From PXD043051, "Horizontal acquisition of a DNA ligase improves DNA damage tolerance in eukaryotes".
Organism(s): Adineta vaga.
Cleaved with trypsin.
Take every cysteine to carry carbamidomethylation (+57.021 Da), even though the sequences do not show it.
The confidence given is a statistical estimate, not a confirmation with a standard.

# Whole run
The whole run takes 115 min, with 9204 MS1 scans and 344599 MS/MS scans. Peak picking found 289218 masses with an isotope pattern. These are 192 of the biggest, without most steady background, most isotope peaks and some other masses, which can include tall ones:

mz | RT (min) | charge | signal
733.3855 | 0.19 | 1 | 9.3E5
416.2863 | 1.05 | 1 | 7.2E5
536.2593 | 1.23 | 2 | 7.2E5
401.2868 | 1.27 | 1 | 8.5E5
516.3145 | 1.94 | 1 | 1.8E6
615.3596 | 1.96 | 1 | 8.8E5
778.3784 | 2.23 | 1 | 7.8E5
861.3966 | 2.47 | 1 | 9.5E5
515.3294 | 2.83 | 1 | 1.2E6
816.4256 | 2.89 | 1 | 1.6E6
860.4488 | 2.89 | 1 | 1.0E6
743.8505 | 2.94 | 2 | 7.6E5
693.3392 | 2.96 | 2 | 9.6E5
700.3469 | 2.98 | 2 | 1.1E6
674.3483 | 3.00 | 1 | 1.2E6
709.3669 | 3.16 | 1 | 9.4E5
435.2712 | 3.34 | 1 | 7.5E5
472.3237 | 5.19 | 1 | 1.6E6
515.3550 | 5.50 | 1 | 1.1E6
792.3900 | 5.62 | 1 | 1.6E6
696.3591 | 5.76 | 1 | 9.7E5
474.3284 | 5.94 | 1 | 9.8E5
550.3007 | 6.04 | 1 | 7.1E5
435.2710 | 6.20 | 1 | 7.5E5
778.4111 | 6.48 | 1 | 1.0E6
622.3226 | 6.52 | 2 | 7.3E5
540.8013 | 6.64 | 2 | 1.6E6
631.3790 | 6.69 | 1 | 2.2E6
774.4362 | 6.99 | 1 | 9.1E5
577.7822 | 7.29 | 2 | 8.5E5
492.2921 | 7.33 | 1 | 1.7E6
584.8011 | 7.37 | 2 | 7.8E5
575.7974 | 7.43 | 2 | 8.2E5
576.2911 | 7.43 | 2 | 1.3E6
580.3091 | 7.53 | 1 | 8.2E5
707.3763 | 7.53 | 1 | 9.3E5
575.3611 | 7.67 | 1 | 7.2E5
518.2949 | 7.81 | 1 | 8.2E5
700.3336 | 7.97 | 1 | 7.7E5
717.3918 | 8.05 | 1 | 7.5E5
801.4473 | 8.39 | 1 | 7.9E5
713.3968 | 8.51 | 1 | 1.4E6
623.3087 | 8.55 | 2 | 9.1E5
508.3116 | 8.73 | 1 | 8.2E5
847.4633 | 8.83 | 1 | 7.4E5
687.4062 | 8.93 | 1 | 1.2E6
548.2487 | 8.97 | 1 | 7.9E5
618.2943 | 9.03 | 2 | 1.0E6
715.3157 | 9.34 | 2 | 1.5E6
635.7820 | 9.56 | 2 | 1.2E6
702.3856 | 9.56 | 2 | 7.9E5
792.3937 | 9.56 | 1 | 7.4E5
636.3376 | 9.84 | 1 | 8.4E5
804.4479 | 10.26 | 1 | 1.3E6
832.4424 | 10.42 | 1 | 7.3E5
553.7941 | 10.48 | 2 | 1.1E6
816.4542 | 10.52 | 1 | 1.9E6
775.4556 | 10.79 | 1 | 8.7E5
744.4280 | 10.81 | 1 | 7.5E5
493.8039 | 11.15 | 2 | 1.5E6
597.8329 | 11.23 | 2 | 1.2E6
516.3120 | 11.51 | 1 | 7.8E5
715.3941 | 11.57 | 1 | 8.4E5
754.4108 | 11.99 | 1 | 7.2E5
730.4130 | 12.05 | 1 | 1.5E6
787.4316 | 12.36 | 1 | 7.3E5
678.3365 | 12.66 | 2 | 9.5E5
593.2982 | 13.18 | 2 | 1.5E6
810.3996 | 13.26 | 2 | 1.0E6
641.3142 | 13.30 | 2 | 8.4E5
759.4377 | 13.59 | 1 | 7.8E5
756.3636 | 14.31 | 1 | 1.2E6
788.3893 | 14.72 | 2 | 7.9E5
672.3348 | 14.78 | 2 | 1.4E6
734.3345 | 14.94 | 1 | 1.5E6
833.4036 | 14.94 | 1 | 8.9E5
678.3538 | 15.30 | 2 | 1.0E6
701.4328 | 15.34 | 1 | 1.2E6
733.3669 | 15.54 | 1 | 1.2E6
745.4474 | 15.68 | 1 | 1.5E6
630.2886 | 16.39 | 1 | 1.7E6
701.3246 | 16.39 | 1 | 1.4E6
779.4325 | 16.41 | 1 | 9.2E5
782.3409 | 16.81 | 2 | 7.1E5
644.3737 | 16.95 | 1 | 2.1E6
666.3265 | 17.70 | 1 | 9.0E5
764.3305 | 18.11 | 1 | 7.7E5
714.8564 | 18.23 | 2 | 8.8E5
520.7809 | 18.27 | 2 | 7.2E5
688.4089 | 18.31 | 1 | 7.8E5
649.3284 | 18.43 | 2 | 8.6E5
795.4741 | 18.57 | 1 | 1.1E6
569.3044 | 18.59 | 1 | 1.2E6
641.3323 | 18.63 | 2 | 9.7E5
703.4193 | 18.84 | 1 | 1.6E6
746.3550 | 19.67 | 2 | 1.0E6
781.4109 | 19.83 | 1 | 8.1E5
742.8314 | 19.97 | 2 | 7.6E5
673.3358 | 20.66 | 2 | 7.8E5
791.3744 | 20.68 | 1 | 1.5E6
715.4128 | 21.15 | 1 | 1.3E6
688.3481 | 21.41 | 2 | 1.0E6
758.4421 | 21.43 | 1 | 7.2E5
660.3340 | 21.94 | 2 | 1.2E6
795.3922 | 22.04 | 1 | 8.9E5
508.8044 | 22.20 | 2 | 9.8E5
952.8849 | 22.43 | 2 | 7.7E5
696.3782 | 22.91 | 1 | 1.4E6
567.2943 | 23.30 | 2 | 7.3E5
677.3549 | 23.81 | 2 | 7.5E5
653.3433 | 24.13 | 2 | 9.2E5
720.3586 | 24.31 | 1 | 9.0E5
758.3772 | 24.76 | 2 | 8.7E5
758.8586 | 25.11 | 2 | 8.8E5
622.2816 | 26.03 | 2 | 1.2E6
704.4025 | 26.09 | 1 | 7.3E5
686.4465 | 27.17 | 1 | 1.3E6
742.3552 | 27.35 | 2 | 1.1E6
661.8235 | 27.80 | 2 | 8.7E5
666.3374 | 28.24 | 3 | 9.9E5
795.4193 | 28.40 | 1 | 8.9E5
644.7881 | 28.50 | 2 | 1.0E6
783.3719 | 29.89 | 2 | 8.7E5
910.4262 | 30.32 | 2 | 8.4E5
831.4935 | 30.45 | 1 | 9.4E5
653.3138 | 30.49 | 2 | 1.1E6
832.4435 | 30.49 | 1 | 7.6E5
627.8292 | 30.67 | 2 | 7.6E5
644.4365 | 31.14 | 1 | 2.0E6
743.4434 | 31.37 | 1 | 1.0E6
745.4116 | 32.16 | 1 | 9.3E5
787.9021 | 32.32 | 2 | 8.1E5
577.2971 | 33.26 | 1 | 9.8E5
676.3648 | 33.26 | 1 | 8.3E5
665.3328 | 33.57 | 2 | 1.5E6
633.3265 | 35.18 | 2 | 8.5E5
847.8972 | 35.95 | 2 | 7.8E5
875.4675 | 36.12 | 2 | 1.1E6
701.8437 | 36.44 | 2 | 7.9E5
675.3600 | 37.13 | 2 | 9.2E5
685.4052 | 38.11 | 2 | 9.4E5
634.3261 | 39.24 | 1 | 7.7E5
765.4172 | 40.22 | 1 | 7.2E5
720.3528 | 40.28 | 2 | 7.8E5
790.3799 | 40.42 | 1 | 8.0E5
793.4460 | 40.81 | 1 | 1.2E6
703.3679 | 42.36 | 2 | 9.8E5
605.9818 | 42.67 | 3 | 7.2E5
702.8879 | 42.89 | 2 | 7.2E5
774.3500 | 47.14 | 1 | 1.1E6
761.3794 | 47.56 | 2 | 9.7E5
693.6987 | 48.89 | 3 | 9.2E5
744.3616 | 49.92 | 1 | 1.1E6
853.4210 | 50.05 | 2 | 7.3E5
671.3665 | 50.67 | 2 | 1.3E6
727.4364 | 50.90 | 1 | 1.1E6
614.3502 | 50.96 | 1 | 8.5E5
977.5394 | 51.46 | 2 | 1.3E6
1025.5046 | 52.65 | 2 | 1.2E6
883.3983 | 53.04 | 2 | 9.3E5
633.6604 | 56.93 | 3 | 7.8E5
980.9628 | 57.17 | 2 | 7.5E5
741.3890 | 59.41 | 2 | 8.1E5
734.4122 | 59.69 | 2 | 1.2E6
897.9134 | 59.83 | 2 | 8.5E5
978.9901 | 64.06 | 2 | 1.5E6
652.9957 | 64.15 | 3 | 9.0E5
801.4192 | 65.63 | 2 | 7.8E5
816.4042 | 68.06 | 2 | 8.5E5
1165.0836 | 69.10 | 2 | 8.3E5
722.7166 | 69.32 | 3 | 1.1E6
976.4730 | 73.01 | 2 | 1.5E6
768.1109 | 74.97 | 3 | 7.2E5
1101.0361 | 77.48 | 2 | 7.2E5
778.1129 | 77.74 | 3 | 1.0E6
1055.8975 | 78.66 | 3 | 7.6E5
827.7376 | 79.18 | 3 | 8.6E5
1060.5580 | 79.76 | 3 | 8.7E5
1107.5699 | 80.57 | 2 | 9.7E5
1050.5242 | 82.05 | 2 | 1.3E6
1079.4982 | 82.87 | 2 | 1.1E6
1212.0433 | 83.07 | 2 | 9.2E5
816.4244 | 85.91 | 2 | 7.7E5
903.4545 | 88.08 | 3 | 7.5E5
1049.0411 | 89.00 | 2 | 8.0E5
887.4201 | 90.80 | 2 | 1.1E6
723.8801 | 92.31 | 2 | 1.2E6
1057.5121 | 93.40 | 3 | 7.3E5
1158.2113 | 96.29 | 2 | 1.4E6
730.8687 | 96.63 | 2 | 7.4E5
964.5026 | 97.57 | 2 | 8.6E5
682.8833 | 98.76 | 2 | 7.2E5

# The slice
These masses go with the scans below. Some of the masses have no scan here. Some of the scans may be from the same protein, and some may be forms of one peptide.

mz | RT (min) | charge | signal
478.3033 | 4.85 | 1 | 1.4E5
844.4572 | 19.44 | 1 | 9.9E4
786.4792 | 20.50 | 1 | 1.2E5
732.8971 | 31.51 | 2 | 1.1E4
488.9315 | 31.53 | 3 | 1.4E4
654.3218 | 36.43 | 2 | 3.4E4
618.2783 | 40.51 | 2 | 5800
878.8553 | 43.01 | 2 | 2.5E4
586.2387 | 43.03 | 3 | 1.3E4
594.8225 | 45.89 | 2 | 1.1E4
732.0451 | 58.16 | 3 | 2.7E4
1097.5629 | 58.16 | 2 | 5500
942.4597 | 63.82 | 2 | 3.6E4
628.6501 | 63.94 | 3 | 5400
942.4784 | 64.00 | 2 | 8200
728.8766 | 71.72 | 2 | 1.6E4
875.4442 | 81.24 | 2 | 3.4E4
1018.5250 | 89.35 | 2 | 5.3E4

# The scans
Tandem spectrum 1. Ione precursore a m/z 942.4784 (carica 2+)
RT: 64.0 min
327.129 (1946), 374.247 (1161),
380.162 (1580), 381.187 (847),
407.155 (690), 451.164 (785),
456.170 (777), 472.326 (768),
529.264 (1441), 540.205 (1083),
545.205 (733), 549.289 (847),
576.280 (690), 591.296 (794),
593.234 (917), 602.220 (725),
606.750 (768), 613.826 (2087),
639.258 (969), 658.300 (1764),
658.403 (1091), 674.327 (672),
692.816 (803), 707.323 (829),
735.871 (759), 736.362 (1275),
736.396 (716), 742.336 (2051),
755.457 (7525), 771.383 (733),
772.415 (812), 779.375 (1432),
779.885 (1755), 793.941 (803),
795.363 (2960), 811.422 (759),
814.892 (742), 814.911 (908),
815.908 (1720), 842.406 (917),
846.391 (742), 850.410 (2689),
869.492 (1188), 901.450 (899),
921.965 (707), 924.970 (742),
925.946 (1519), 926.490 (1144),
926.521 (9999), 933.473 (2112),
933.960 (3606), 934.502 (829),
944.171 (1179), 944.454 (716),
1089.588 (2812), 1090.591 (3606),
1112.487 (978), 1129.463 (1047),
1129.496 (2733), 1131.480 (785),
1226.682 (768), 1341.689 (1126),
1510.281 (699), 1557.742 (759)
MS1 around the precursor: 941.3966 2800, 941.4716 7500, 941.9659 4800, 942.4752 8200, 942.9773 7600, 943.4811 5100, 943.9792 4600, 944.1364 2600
Proposed sequence: AIAASDEHYGNPWALLR
Chance of being right: 99%
Fragment assignments: 472.326 y4 | 529.264 b6 | 613.826 y10++ | 658.300 b7 | 658.403 y5 | 735.871 y12++ | 742.336 b14++ | 755.457 y6 | 779.375 y13++ | 795.363 b8 | 814.892 y14++ | 850.410 y15++ | 869.492 y7 | 926.521 y8 | 933.473 prec-H2O++ | 933.960 prec-NH3++ | 1089.588 y9 | 1090.591 y9 iso1 | 1129.496 b11 | 1557.742 y13

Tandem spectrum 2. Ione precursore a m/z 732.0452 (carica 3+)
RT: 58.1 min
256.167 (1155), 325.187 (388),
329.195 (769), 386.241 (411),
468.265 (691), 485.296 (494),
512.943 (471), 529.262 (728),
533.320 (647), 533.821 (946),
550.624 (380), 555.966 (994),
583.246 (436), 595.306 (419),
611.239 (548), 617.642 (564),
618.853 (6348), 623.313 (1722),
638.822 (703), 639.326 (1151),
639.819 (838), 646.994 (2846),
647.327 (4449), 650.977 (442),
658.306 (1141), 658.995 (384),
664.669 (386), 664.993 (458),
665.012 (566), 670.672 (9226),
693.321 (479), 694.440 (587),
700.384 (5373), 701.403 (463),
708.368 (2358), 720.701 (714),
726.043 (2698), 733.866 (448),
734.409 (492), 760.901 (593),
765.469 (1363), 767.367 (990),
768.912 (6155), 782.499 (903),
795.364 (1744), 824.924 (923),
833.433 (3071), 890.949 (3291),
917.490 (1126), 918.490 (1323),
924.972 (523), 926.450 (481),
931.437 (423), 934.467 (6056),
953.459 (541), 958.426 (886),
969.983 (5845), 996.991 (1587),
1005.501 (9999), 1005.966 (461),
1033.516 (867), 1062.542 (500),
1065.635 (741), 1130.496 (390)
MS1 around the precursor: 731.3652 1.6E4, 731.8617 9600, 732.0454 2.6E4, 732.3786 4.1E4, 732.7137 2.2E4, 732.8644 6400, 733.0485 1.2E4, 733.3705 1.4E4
Relative to scan 1, this peptide measures about 310.17 Da heavier. The peaks in common include that scan's b6, b7 and b8. Moved by the same mass, divided by the ion's charge: that scan's y4 to 782.499 (y7 here), y6 to 1065.635 (y9 here), y10++ to 768.912 (y13++ here), y12++ to 890.949 (y15++ here), y13++ to 934.467 (y16++ here).
Proposed sequence: AIAASDEHYGNPWALLRPGR
Chance of being right: 99%
Fragment assignments: 256.167 b3 | 329.195 y3 | 468.265 y4-NH3 | 485.296 y4 | 529.262 b6 | 533.320 y9++ | 618.853 y11++ | 646.994 y17+++ | 647.327 y17+++ iso1 | 658.306 b7 | 670.672 y18+++ | 694.440 y6-NH3 | 700.384 y12++ | 708.368 y19+++ | 726.043 prec-H2O+++ | 765.469 y7-NH3 | 767.367 a8 | 768.912 y13++ | 782.499 y7 | 795.364 b8 | 824.924 y14-NH3++ | 833.433 y14++ | 890.949 y15++ | 934.467 y16++ | 958.426 b9 | 969.983 y17++ | 996.991 y18-NH3++ | 1005.501 y18++ | 1065.635 y9

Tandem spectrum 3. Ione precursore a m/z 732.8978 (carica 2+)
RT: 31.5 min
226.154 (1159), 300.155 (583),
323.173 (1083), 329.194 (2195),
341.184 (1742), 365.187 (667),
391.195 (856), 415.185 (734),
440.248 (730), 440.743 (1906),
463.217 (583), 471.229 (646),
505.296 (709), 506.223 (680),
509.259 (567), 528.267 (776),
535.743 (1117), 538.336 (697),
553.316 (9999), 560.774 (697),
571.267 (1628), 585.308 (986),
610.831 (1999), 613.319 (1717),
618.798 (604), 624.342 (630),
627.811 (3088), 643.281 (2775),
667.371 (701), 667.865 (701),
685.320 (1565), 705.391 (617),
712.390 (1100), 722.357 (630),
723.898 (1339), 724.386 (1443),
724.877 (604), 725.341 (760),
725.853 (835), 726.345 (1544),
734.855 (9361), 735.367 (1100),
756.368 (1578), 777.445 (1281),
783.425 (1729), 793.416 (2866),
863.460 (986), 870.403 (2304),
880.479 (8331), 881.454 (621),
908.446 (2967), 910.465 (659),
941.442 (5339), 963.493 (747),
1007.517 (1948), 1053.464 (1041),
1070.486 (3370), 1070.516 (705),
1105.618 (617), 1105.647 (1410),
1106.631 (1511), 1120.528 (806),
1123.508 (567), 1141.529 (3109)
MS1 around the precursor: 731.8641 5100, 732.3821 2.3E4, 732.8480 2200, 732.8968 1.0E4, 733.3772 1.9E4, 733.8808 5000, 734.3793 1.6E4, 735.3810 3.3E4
Proposed sequence: MLDPKPAVFHPGR
Chance of being right: 99%
Fragment assignments: 329.194 y3 | 341.184 int(DPK) | 440.743 y8++ | 553.316 y10++ | 585.308 b5 | 610.831 y11++ | 613.319 y5 | 667.371 y12++ | 712.390 y6 | 724.386 prec-NH3++ | 783.425 y7 | 863.460 y8-NH3 | 880.479 y8 | 1105.618 y10

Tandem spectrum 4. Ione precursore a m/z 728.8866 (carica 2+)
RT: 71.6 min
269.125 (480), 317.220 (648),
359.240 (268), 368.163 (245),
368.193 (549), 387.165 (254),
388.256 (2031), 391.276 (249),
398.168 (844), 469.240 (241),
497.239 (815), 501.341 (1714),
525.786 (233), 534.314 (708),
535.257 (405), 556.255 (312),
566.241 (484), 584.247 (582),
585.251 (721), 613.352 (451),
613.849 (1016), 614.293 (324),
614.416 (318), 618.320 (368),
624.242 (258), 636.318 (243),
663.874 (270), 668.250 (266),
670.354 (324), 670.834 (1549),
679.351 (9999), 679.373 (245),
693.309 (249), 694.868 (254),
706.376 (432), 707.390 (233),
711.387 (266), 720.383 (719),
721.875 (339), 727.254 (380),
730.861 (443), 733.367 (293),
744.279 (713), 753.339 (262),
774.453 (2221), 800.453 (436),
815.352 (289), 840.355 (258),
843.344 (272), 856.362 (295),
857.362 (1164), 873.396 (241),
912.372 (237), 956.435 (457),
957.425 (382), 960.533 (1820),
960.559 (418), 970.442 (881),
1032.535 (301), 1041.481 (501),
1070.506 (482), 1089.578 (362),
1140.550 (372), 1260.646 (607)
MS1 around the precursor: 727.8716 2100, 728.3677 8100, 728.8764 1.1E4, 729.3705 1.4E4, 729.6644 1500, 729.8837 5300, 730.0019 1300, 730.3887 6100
Proposed sequence: VPGNEWCILALGK
Chance of being right: 99%
Fragment assignments: 269.125 int(PGN) | 317.220 y3 | 368.193 b4 | 388.256 y4 | 398.168 int(PGNE) | 469.240 a5 | 497.239 b5 | 501.341 y5 | 584.247 int(PGNEW) | 614.416 y6 | 670.354 y12-H2O++ | 670.834 y12-NH3++ | 679.351 y12++ | 720.383 prec-NH3++ | 744.279 int(PGNEWC) | 774.453 y7 | 815.352 a7 | 843.344 b7 | 956.435 b8 | 960.533 y8 | 1089.578 y9 | 1140.550 b10 | 1260.646 y11

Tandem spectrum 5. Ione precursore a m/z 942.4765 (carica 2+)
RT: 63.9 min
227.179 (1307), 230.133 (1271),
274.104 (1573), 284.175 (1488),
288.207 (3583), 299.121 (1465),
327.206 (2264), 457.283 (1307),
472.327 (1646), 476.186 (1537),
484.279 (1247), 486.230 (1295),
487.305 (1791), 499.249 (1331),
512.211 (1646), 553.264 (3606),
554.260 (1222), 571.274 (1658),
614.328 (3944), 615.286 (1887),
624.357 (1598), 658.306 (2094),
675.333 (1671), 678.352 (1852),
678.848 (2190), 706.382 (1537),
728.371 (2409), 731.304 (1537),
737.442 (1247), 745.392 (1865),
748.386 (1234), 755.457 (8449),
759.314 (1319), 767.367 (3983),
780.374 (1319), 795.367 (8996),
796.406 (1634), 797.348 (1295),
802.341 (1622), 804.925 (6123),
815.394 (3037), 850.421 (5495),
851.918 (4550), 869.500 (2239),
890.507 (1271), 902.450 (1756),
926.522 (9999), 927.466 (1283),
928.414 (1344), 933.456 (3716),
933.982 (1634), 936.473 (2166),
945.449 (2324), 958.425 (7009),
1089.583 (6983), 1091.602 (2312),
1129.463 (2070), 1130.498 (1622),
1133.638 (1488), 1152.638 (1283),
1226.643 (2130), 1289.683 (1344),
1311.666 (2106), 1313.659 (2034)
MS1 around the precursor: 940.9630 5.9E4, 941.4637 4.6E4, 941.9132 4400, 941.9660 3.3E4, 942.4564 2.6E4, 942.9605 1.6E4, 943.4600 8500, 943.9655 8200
Same precursor as scan 1 and at about the same time. The peaks in common include that scan's b7, b8, y4, y6, y7, y8, y9 and y15++.
Proposed sequence: AIAASDEHYGNPWALLR
Chance of being right: 99%
Fragment assignments: 274.104 int(ASD) | 288.207 y2 | 327.206 b4 | 472.327 y4 | 658.306 b7 | 678.352 y11++ | 678.848 y11++ iso1 | 755.457 y6 | 767.367 a8 | 795.367 b8 | 850.421 y15++ | 869.500 y7 | 926.522 y8 | 933.456 prec-H2O++ | 958.425 b9 | 1089.583 y9 | 1226.643 y10

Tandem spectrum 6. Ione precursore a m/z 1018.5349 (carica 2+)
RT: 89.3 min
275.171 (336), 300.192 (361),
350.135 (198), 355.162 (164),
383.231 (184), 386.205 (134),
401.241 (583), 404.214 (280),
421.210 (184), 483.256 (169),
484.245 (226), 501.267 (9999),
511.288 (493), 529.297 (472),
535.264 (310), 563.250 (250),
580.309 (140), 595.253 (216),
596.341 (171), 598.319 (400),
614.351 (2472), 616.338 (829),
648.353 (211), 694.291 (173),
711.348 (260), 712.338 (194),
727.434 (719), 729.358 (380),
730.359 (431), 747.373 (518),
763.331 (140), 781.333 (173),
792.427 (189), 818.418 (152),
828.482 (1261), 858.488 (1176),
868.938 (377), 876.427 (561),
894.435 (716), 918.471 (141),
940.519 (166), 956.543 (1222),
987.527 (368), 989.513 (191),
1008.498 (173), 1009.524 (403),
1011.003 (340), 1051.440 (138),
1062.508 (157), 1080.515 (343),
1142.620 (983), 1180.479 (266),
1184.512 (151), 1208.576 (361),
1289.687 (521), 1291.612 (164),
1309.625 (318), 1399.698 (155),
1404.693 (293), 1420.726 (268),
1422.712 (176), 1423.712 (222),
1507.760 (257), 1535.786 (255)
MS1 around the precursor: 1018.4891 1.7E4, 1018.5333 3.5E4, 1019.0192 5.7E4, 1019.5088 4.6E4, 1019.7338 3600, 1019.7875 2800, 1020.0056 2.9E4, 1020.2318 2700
Proposed sequence: SLVTQSMFWQTLLPEQK
Chance of being right: 99%
Fragment assignments: 275.171 y2 | 300.192 b3 | 355.162 int(PEQ) | 383.231 b4-H2O | 386.205 y3-H2O | 401.241 b4 | 404.214 y3 | 483.256 y4-H2O | 484.245 y4-NH3 | 501.267 y4 | 511.288 b5-H2O | 529.297 b5 | 596.341 y5-H2O | 598.319 b6-H2O | 614.351 y5 | 727.434 y6 | 729.358 b7-H2O | 747.373 b7 | 818.418 y13++ | 828.482 y7 | 868.938 y14++ | 876.427 b8-H2O | 894.435 b8 | 918.471 y15++ | 956.543 y8 | 1009.524 prec-H2O++ | 1062.508 b9-H2O | 1080.515 b9 | 1142.620 y9 | 1208.576 b10 | 1289.687 y10 | 1291.612 b11-H2O | 1309.625 b11 | 1404.693 b12-H2O | 1420.726 y11 | 1422.712 b12 | 1423.712 b12 iso1 | 1507.760 y12 | 1535.786 b13

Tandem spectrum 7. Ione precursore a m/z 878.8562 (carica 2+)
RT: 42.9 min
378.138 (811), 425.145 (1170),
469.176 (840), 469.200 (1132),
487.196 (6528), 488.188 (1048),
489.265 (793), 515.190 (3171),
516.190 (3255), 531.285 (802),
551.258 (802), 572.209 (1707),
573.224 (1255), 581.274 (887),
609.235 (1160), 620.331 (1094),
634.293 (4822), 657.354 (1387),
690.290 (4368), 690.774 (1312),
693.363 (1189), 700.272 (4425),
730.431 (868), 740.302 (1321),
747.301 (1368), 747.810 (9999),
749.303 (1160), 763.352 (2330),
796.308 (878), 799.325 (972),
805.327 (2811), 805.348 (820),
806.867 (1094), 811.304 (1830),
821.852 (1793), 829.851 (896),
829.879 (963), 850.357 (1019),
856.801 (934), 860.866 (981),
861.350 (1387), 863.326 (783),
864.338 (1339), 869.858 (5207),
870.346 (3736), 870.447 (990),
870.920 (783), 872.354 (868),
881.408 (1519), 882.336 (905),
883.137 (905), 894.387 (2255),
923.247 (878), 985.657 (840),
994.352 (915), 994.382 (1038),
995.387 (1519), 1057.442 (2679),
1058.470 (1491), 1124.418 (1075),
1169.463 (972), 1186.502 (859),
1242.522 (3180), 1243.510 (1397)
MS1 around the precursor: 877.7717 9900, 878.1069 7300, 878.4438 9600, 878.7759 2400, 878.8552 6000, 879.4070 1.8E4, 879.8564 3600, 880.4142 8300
Proposed sequence: FDDHGQYMEGWESR
Chance of being right: 99%
Fragment assignments: 425.145 int(DDHG) | 487.196 a4 | 515.190 b4 | 572.209 b5 | 634.293 y5 | 690.290 y11++ | 700.272 b6 | 747.810 y12++ | 763.352 y6 | 796.308 y13-H2O++ | 805.327 y13++ | 863.326 b7 | 869.858 prec-H2O++ | 870.346 prec-NH3++ | 894.387 y7 | 994.382 b8 | 1057.442 y8 | 1242.522 y10

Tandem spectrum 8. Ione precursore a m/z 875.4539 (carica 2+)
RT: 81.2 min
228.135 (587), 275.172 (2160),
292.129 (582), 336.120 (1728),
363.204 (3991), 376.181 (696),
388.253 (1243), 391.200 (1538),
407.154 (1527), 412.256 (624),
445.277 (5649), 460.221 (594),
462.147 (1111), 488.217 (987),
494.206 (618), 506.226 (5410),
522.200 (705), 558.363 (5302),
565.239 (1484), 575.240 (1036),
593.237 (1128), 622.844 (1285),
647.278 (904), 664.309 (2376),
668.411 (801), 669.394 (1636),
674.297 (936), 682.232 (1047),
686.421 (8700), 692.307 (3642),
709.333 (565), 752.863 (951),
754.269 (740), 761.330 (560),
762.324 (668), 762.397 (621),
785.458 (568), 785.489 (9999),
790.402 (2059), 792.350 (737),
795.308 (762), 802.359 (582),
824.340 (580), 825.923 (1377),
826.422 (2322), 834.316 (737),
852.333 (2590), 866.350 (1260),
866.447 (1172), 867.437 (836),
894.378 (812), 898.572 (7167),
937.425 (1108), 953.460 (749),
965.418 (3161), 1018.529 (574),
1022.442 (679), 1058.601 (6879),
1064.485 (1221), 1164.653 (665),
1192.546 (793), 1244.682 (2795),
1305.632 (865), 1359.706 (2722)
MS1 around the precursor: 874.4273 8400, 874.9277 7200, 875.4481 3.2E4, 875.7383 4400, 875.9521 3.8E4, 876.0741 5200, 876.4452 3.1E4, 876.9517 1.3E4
Proposed sequence: VAGYDWCIVQLGLAGK
Chance of being right: 99%
Fragment assignments: 228.135 b3 | 275.172 y3 | 292.129 int(AGY) | 336.120 int(GYD) | 363.204 a4 | 388.253 y4 | 391.200 b4 | 407.154 int(AGYD) | 412.256 int(QLGL) | 445.277 y5 | 462.147 int(DWC) | 488.217 b5-H2O | 506.226 b5 | 522.200 int(GYDW) | 558.363 y6 | 622.844 y11++ | 664.309 a6 | 669.394 y7-NH3 | 674.297 b6-H2O | 686.421 y7 | 692.307 b6 | 785.489 y8 | 790.402 y14++ | 824.340 a7 | 825.923 y15++ | 826.422 y15++ iso1 | 834.316 b7-H2O | 852.333 b7 | 866.447 prec-H2O++ | 898.572 y9 | 937.425 a8 | 965.418 b8 | 1058.601 y10 | 1064.485 b9 | 1192.546 b10 | 1244.682 y11 | 1305.632 b11 | 1359.706 y12

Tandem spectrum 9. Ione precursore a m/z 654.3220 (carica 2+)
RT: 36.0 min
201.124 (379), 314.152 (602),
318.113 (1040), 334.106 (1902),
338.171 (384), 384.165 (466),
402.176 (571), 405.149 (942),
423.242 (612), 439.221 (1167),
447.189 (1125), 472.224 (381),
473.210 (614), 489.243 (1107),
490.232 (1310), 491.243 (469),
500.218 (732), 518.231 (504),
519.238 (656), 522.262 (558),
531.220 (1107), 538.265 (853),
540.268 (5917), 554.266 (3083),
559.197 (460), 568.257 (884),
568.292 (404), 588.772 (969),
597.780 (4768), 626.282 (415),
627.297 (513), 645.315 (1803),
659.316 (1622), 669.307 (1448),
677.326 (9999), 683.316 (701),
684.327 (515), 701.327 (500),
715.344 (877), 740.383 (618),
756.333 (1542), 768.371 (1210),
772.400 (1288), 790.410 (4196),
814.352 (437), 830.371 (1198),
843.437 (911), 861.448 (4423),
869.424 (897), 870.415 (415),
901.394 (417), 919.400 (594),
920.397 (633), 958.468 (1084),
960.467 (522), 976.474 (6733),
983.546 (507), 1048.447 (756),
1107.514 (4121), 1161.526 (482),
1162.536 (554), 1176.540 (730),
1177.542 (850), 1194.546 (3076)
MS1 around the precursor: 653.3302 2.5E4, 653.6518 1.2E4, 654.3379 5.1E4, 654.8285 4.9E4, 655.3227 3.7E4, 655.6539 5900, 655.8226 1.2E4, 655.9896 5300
Proposed sequence: LSMDAIHTYEK
Chance of being right: 99%
Fragment assignments: 201.124 b2 | 314.152 b3-H2O | 318.113 int(MDA) | 334.106 int(SMD) | 384.165 int(HTY-H2O) | 402.176 int(HTY) | 439.221 y3 | 447.189 b4 | 490.232 a5 | 500.218 b5-H2O | 518.231 b5 | 522.262 y4-H2O | 531.220 int(HTYE) | 540.268 y4 | 554.266 y9++ | 588.772 y10-H2O++ | 597.780 y10++ | 645.315 prec-H2O++ | 659.316 y5-H2O | 677.326 y5 | 768.371 b7 | 772.400 y6-H2O | 790.410 y6 | 843.437 y7-H2O | 861.448 y7 | 869.424 b8 | 958.468 y8-H2O | 976.474 y8 | 1107.514 y9 | 1161.526 b10 | 1162.536 b10 iso1 | 1176.540 y10-H2O | 1177.542 y10-H2O iso1 | 1194.546 y10

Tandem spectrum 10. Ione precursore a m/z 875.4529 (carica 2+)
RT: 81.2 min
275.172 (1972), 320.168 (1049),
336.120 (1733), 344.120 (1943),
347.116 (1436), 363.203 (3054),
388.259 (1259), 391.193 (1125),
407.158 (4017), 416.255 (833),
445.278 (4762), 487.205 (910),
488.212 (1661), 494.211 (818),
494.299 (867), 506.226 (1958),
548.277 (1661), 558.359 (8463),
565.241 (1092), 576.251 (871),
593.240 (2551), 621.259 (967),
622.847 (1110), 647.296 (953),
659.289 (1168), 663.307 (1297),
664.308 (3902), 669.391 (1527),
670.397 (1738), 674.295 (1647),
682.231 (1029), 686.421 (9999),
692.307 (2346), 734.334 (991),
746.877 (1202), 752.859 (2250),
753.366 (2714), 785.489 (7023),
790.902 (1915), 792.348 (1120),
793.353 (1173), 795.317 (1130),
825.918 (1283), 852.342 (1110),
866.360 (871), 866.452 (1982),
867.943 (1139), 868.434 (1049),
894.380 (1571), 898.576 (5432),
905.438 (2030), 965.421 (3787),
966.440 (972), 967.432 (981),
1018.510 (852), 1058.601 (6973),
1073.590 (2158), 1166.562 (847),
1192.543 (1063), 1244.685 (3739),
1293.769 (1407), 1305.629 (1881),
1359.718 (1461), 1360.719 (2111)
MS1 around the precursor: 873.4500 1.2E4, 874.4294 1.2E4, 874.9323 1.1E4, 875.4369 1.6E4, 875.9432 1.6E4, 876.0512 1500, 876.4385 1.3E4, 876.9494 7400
Same precursor as scan 8 and at about the same time. The peaks in common include that scan's y7, y8, y9, y10, y11, y11++, y12 and y15++.
Proposed sequence: VAGYDWCIVQLGLAGK
Chance of being right: 99%
Fragment assignments: 275.172 y3 | 336.120 int(GYD) | 347.116 int(WC) | 363.203 a4 | 388.259 y4 | 391.193 b4 | 407.158 int(AGYD) | 445.278 y5 | 488.212 b5-H2O | 506.226 b5 | 558.359 y6 | 622.847 y11++ | 664.308 a6 | 669.391 y7-NH3 | 674.295 b6-H2O | 686.421 y7 | 692.307 b6 | 785.489 y8 | 825.918 y15++ | 852.342 b7 | 866.452 prec-H2O++ | 898.576 y9 | 965.421 b8 | 1058.601 y10 | 1192.543 b10 | 1244.685 y11 | 1305.629 b11 | 1359.718 y12 | 1360.719 y12 iso1

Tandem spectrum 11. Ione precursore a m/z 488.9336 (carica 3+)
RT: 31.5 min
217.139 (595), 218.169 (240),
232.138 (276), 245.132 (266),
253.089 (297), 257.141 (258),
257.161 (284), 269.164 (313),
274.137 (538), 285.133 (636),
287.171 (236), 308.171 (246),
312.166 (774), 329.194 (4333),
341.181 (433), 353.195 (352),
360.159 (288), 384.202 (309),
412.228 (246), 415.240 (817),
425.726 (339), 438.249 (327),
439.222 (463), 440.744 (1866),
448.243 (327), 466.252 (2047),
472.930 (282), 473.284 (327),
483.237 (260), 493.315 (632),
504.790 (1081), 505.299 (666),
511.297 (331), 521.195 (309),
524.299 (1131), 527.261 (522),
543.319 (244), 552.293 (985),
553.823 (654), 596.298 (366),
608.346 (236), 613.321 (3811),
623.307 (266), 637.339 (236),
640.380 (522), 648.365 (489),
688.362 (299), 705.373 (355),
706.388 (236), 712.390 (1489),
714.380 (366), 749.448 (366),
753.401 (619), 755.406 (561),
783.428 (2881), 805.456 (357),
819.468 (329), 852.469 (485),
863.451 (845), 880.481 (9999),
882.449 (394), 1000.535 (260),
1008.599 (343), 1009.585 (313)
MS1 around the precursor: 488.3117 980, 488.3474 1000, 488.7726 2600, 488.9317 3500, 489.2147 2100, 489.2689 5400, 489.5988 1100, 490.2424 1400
Same neutral mass as scan 3, in a different charge state and at about the same time. Recurring here: scan 3's y3, y5, y6, y7, y8 and y8++.
Proposed sequence: MLDPKPAVFHPGR
Chance of being right: 99%
Fragment assignments: 217.139 a2 | 232.138 y2 | 245.132 b2 | 257.141 int(FH-CO) | 285.133 int(FH) | 312.166 y3-NH3 | 329.194 y3 | 341.181 int(DPK) | 360.159 b3 | 384.202 int(VFH) | 440.744 y8++ | 448.243 y4-H2O | 466.252 y4 | 493.315 int(PKPAV) | 504.790 y9++ | 552.293 int(PAVFH) | 596.298 y5-NH3 | 613.321 y5 | 640.380 int(PKPAVF) | 712.390 y6 | 753.401 b7 | 783.428 y7 | 852.469 b8 | 863.451 y8-NH3 | 880.481 y8

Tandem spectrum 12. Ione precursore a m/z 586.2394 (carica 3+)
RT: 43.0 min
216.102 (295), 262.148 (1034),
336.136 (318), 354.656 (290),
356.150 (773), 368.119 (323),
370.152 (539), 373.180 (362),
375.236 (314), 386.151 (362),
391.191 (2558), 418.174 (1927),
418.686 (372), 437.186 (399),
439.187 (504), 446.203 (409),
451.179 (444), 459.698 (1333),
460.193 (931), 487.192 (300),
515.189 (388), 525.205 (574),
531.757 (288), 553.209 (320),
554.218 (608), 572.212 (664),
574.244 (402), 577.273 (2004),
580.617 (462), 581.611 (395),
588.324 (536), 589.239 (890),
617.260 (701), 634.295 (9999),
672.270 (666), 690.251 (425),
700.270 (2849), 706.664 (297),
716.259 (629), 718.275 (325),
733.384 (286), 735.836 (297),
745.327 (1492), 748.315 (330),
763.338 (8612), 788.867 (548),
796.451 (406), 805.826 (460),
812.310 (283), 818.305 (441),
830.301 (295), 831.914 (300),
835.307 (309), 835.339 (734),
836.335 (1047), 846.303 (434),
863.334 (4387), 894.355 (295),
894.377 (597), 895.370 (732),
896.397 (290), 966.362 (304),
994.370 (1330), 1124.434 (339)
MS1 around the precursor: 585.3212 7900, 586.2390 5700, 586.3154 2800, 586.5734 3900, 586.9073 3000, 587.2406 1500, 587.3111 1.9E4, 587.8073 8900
Same neutral mass as scan 7, in a different charge state and at about the same time. Recurring here: scan 7's b4, b5, b6, b7, b8, y5, y6 and y7.
Proposed sequence: FDDHGQYMEGWESR
Chance of being right: 99%
Fragment assignments: 262.148 y2 | 368.119 int(DDH) | 373.180 y3-H2O | 391.191 y3 | 487.192 a4 | 515.189 b4 | 553.209 b9-H2O++ | 572.212 b5 | 577.273 y4 | 634.295 y5 | 672.270 a6 | 700.270 b6 | 745.327 y6-H2O | 763.338 y6 | 835.339 a7 | 846.303 b7-NH3 | 863.334 b7 | 894.377 y7 | 994.370 b8

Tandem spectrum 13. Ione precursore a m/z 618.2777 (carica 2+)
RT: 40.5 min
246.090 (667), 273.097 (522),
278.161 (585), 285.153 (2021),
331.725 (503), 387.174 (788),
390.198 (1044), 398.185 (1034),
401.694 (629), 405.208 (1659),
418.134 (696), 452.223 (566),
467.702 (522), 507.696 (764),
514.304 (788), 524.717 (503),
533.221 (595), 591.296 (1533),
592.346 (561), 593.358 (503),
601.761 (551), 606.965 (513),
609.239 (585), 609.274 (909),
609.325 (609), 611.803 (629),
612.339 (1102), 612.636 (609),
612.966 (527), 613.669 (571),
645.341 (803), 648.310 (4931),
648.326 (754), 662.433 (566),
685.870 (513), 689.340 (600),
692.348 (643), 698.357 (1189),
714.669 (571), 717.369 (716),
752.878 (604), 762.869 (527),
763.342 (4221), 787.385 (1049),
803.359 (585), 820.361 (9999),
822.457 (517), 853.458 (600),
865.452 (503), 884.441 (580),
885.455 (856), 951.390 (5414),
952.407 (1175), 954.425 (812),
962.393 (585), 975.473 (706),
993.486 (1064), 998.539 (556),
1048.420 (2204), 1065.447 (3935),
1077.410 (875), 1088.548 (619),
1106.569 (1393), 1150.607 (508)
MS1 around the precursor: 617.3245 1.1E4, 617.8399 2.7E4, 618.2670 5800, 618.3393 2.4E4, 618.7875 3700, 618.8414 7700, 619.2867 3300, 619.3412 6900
Proposed sequence: GINMGDGWETR
Chance of being right: 99%
Fragment assignments: 246.090 int(NM) | 285.153 b3 | 398.185 b4-H2O | 405.208 y3 | 524.717 y9-NH3++ | 533.221 y9++ | 591.296 y4 | 609.274 prec-H2O++ | 648.310 y5 | 763.342 y6 | 820.361 y7 | 951.390 y8 | 1048.420 y9-NH3 | 1065.447 y9

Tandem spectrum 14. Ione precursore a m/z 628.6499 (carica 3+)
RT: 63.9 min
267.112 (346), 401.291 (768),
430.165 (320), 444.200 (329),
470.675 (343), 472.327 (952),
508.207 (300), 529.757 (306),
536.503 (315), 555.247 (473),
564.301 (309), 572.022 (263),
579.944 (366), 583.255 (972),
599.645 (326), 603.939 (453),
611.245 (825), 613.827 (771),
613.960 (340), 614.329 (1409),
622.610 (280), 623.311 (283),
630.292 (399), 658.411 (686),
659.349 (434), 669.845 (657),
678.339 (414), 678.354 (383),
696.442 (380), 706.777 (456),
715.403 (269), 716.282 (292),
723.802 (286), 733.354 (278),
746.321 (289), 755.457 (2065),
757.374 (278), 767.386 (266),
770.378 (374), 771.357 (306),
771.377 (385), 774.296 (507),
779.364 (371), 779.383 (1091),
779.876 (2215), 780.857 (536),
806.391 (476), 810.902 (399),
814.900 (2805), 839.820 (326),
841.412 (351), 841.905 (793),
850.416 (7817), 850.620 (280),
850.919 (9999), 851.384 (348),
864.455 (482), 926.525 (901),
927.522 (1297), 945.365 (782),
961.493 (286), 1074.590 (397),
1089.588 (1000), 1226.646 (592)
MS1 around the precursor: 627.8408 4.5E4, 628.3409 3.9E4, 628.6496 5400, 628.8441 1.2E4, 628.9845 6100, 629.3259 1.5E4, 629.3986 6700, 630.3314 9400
Same neutral mass as scan 5, at another charge and at about the same time. Recurring here: that scan's y4, y6, y8, y9, y10, y11++ and y15++.
Proposed sequence: AIAASDEHYGNPWALLR
Chance of being right: 99%
Fragment assignments: 267.112 int(EH) | 401.291 y3 | 472.327 y4 | 613.827 y10++ | 658.411 y5 | 669.845 y11-NH3++ | 678.354 y11++ | 755.457 y6 | 770.378 y13-H2O++ | 779.383 y13++ | 806.391 y14-NH3++ | 814.900 y14++ | 841.412 y15-H2O++ | 841.905 y15-NH3++ | 850.416 y15++ | 850.919 y15++ iso1 | 926.525 y8 | 1089.588 y9 | 1226.646 y10

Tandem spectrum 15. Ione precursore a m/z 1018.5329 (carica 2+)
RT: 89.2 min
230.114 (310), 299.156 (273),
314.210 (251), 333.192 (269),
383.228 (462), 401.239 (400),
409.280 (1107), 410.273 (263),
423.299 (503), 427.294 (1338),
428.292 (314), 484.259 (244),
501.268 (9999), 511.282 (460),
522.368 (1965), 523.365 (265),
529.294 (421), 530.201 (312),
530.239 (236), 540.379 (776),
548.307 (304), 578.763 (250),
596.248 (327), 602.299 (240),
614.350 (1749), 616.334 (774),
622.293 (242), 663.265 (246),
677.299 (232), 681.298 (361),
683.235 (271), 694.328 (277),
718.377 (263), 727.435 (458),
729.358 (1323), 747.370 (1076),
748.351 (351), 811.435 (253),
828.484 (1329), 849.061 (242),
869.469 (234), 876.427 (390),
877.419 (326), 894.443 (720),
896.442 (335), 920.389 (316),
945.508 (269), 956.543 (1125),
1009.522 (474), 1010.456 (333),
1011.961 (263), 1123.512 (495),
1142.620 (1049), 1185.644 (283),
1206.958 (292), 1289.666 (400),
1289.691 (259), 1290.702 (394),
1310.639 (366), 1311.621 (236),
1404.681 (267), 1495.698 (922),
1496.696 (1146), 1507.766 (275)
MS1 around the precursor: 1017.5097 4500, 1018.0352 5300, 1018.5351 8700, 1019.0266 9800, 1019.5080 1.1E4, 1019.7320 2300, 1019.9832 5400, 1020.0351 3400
The same precursor as scan 6 and at about the same time. The peaks in common include scan 6's y4, y5, y6, y7, y8, y9, y10 and y12.
Proposed sequence: SLVTQSMFWQTLLPEQK
Chance of being right: 99%
Fragment assignments: 230.114 int(TQ) | 314.210 int(LVT) | 383.228 b4-H2O | 401.239 b4 | 501.268 y4 | 511.282 b5-H2O | 529.294 b5 | 614.350 y5 | 616.334 b6 | 727.435 y6 | 729.358 b7-H2O | 747.370 b7 | 828.484 y7 | 876.427 b8-H2O | 877.419 b8-NH3 | 894.443 b8 | 956.543 y8 | 1009.522 prec-H2O++ | 1142.620 y9 | 1289.691 y10 | 1290.702 y10 iso1 | 1507.766 y12

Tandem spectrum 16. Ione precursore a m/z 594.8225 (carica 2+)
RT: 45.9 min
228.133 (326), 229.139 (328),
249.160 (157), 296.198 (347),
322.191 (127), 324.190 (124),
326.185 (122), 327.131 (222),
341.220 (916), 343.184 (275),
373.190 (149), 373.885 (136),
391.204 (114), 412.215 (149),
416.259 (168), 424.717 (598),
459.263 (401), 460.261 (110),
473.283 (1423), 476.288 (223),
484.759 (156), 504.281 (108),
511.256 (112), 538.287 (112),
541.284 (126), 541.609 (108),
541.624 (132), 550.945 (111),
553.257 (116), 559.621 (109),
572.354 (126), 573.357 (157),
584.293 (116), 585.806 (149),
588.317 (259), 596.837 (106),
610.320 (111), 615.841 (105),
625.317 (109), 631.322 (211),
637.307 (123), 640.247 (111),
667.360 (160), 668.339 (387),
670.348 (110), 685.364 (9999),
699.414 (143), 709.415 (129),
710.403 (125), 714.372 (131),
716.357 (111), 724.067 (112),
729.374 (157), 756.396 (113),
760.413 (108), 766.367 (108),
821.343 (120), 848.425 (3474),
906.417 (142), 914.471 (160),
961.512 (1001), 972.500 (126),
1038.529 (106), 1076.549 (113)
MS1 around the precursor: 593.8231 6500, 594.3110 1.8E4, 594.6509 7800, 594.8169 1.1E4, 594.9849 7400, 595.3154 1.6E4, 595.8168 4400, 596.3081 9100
Proposed sequence: LNIYPDGGIAR
Chance of being right: 99%
Fragment assignments: 228.133 b2 | 324.190 b3-NH3 | 327.131 int(PDGG) | 341.220 b3 | 343.184 y7++ | 416.259 y4 | 424.717 y8++ | 473.283 y5 | 476.288 a4 | 504.281 b4 | 538.287 y10++ | 588.317 y6 | 667.360 y7-H2O | 668.339 y7-NH3 | 685.364 y7 | 716.357 b6 | 848.425 y8 | 961.512 y9

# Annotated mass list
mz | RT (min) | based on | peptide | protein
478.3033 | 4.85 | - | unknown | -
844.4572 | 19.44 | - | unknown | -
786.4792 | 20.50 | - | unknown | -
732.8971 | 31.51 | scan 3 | MLDPKPAVFHPGR | Allantoate amidinohydrolase (A0A813XWX9)
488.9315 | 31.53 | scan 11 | MLDPKPAVFHPGR | Allantoate amidinohydrolase (A0A813XWX9)
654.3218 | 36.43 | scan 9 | LSMDAIHTYEK | Allantoate amidinohydrolase (A0A813XWX9)
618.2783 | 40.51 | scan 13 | GINMGDGWETR | Allantoate amidinohydrolase (A0A813XWX9)
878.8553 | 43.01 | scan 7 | FDDHGQYMEGWESR | Allantoate amidinohydrolase (A0A813XWX9)
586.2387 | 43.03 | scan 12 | FDDHGQYMEGWESR | Allantoate amidinohydrolase (A0A813XWX9)
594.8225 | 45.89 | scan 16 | LNIYPDGGIAR | Allantoate amidinohydrolase (A0A813XWX9)
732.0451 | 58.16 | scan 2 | AIAASDEHYGNPWALLRPGR | Allantoate amidinohydrolase (A0A813XWX9)
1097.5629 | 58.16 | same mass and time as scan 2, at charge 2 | AIAASDEHYGNPWALLRPGR | Allantoate amidinohydrolase (A0A813XWX9)
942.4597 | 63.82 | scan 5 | AIAASDEHYGNPWALLR | Allantoate amidinohydrolase (A0A813XWX9)
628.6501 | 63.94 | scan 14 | AIAASDEHYGNPWALLR | Allantoate amidinohydrolase (A0A813XWX9)
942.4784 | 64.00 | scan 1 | AIAASDEHYGNPWALLR | Allantoate amidinohydrolase (A0A813XWX9)
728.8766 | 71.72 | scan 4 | VPGNEWCILALGK | a variant or close relative of Allantoate amidinohydrolase (A0A813XWX9)
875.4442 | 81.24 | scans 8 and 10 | VAGYDWCIVQLGLAGK | a variant or close relative of Allantoate amidinohydrolase (A0A813XWX9)
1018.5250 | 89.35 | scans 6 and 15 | SLVTQSMFWQTLLPEQK | Allantoate amidinohydrolase (A0A813XWX9)

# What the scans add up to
- Scans 1, 2, 3, 4, 5, 6, 7, 8, 9, 10, 11, 12, 13, 14, 15 and 16: 10 peptides of Allantoate amidinohydrolase (EDS130_LOCUS30420, A0A813XWX9, Adineta ricciae) or of its close relatives.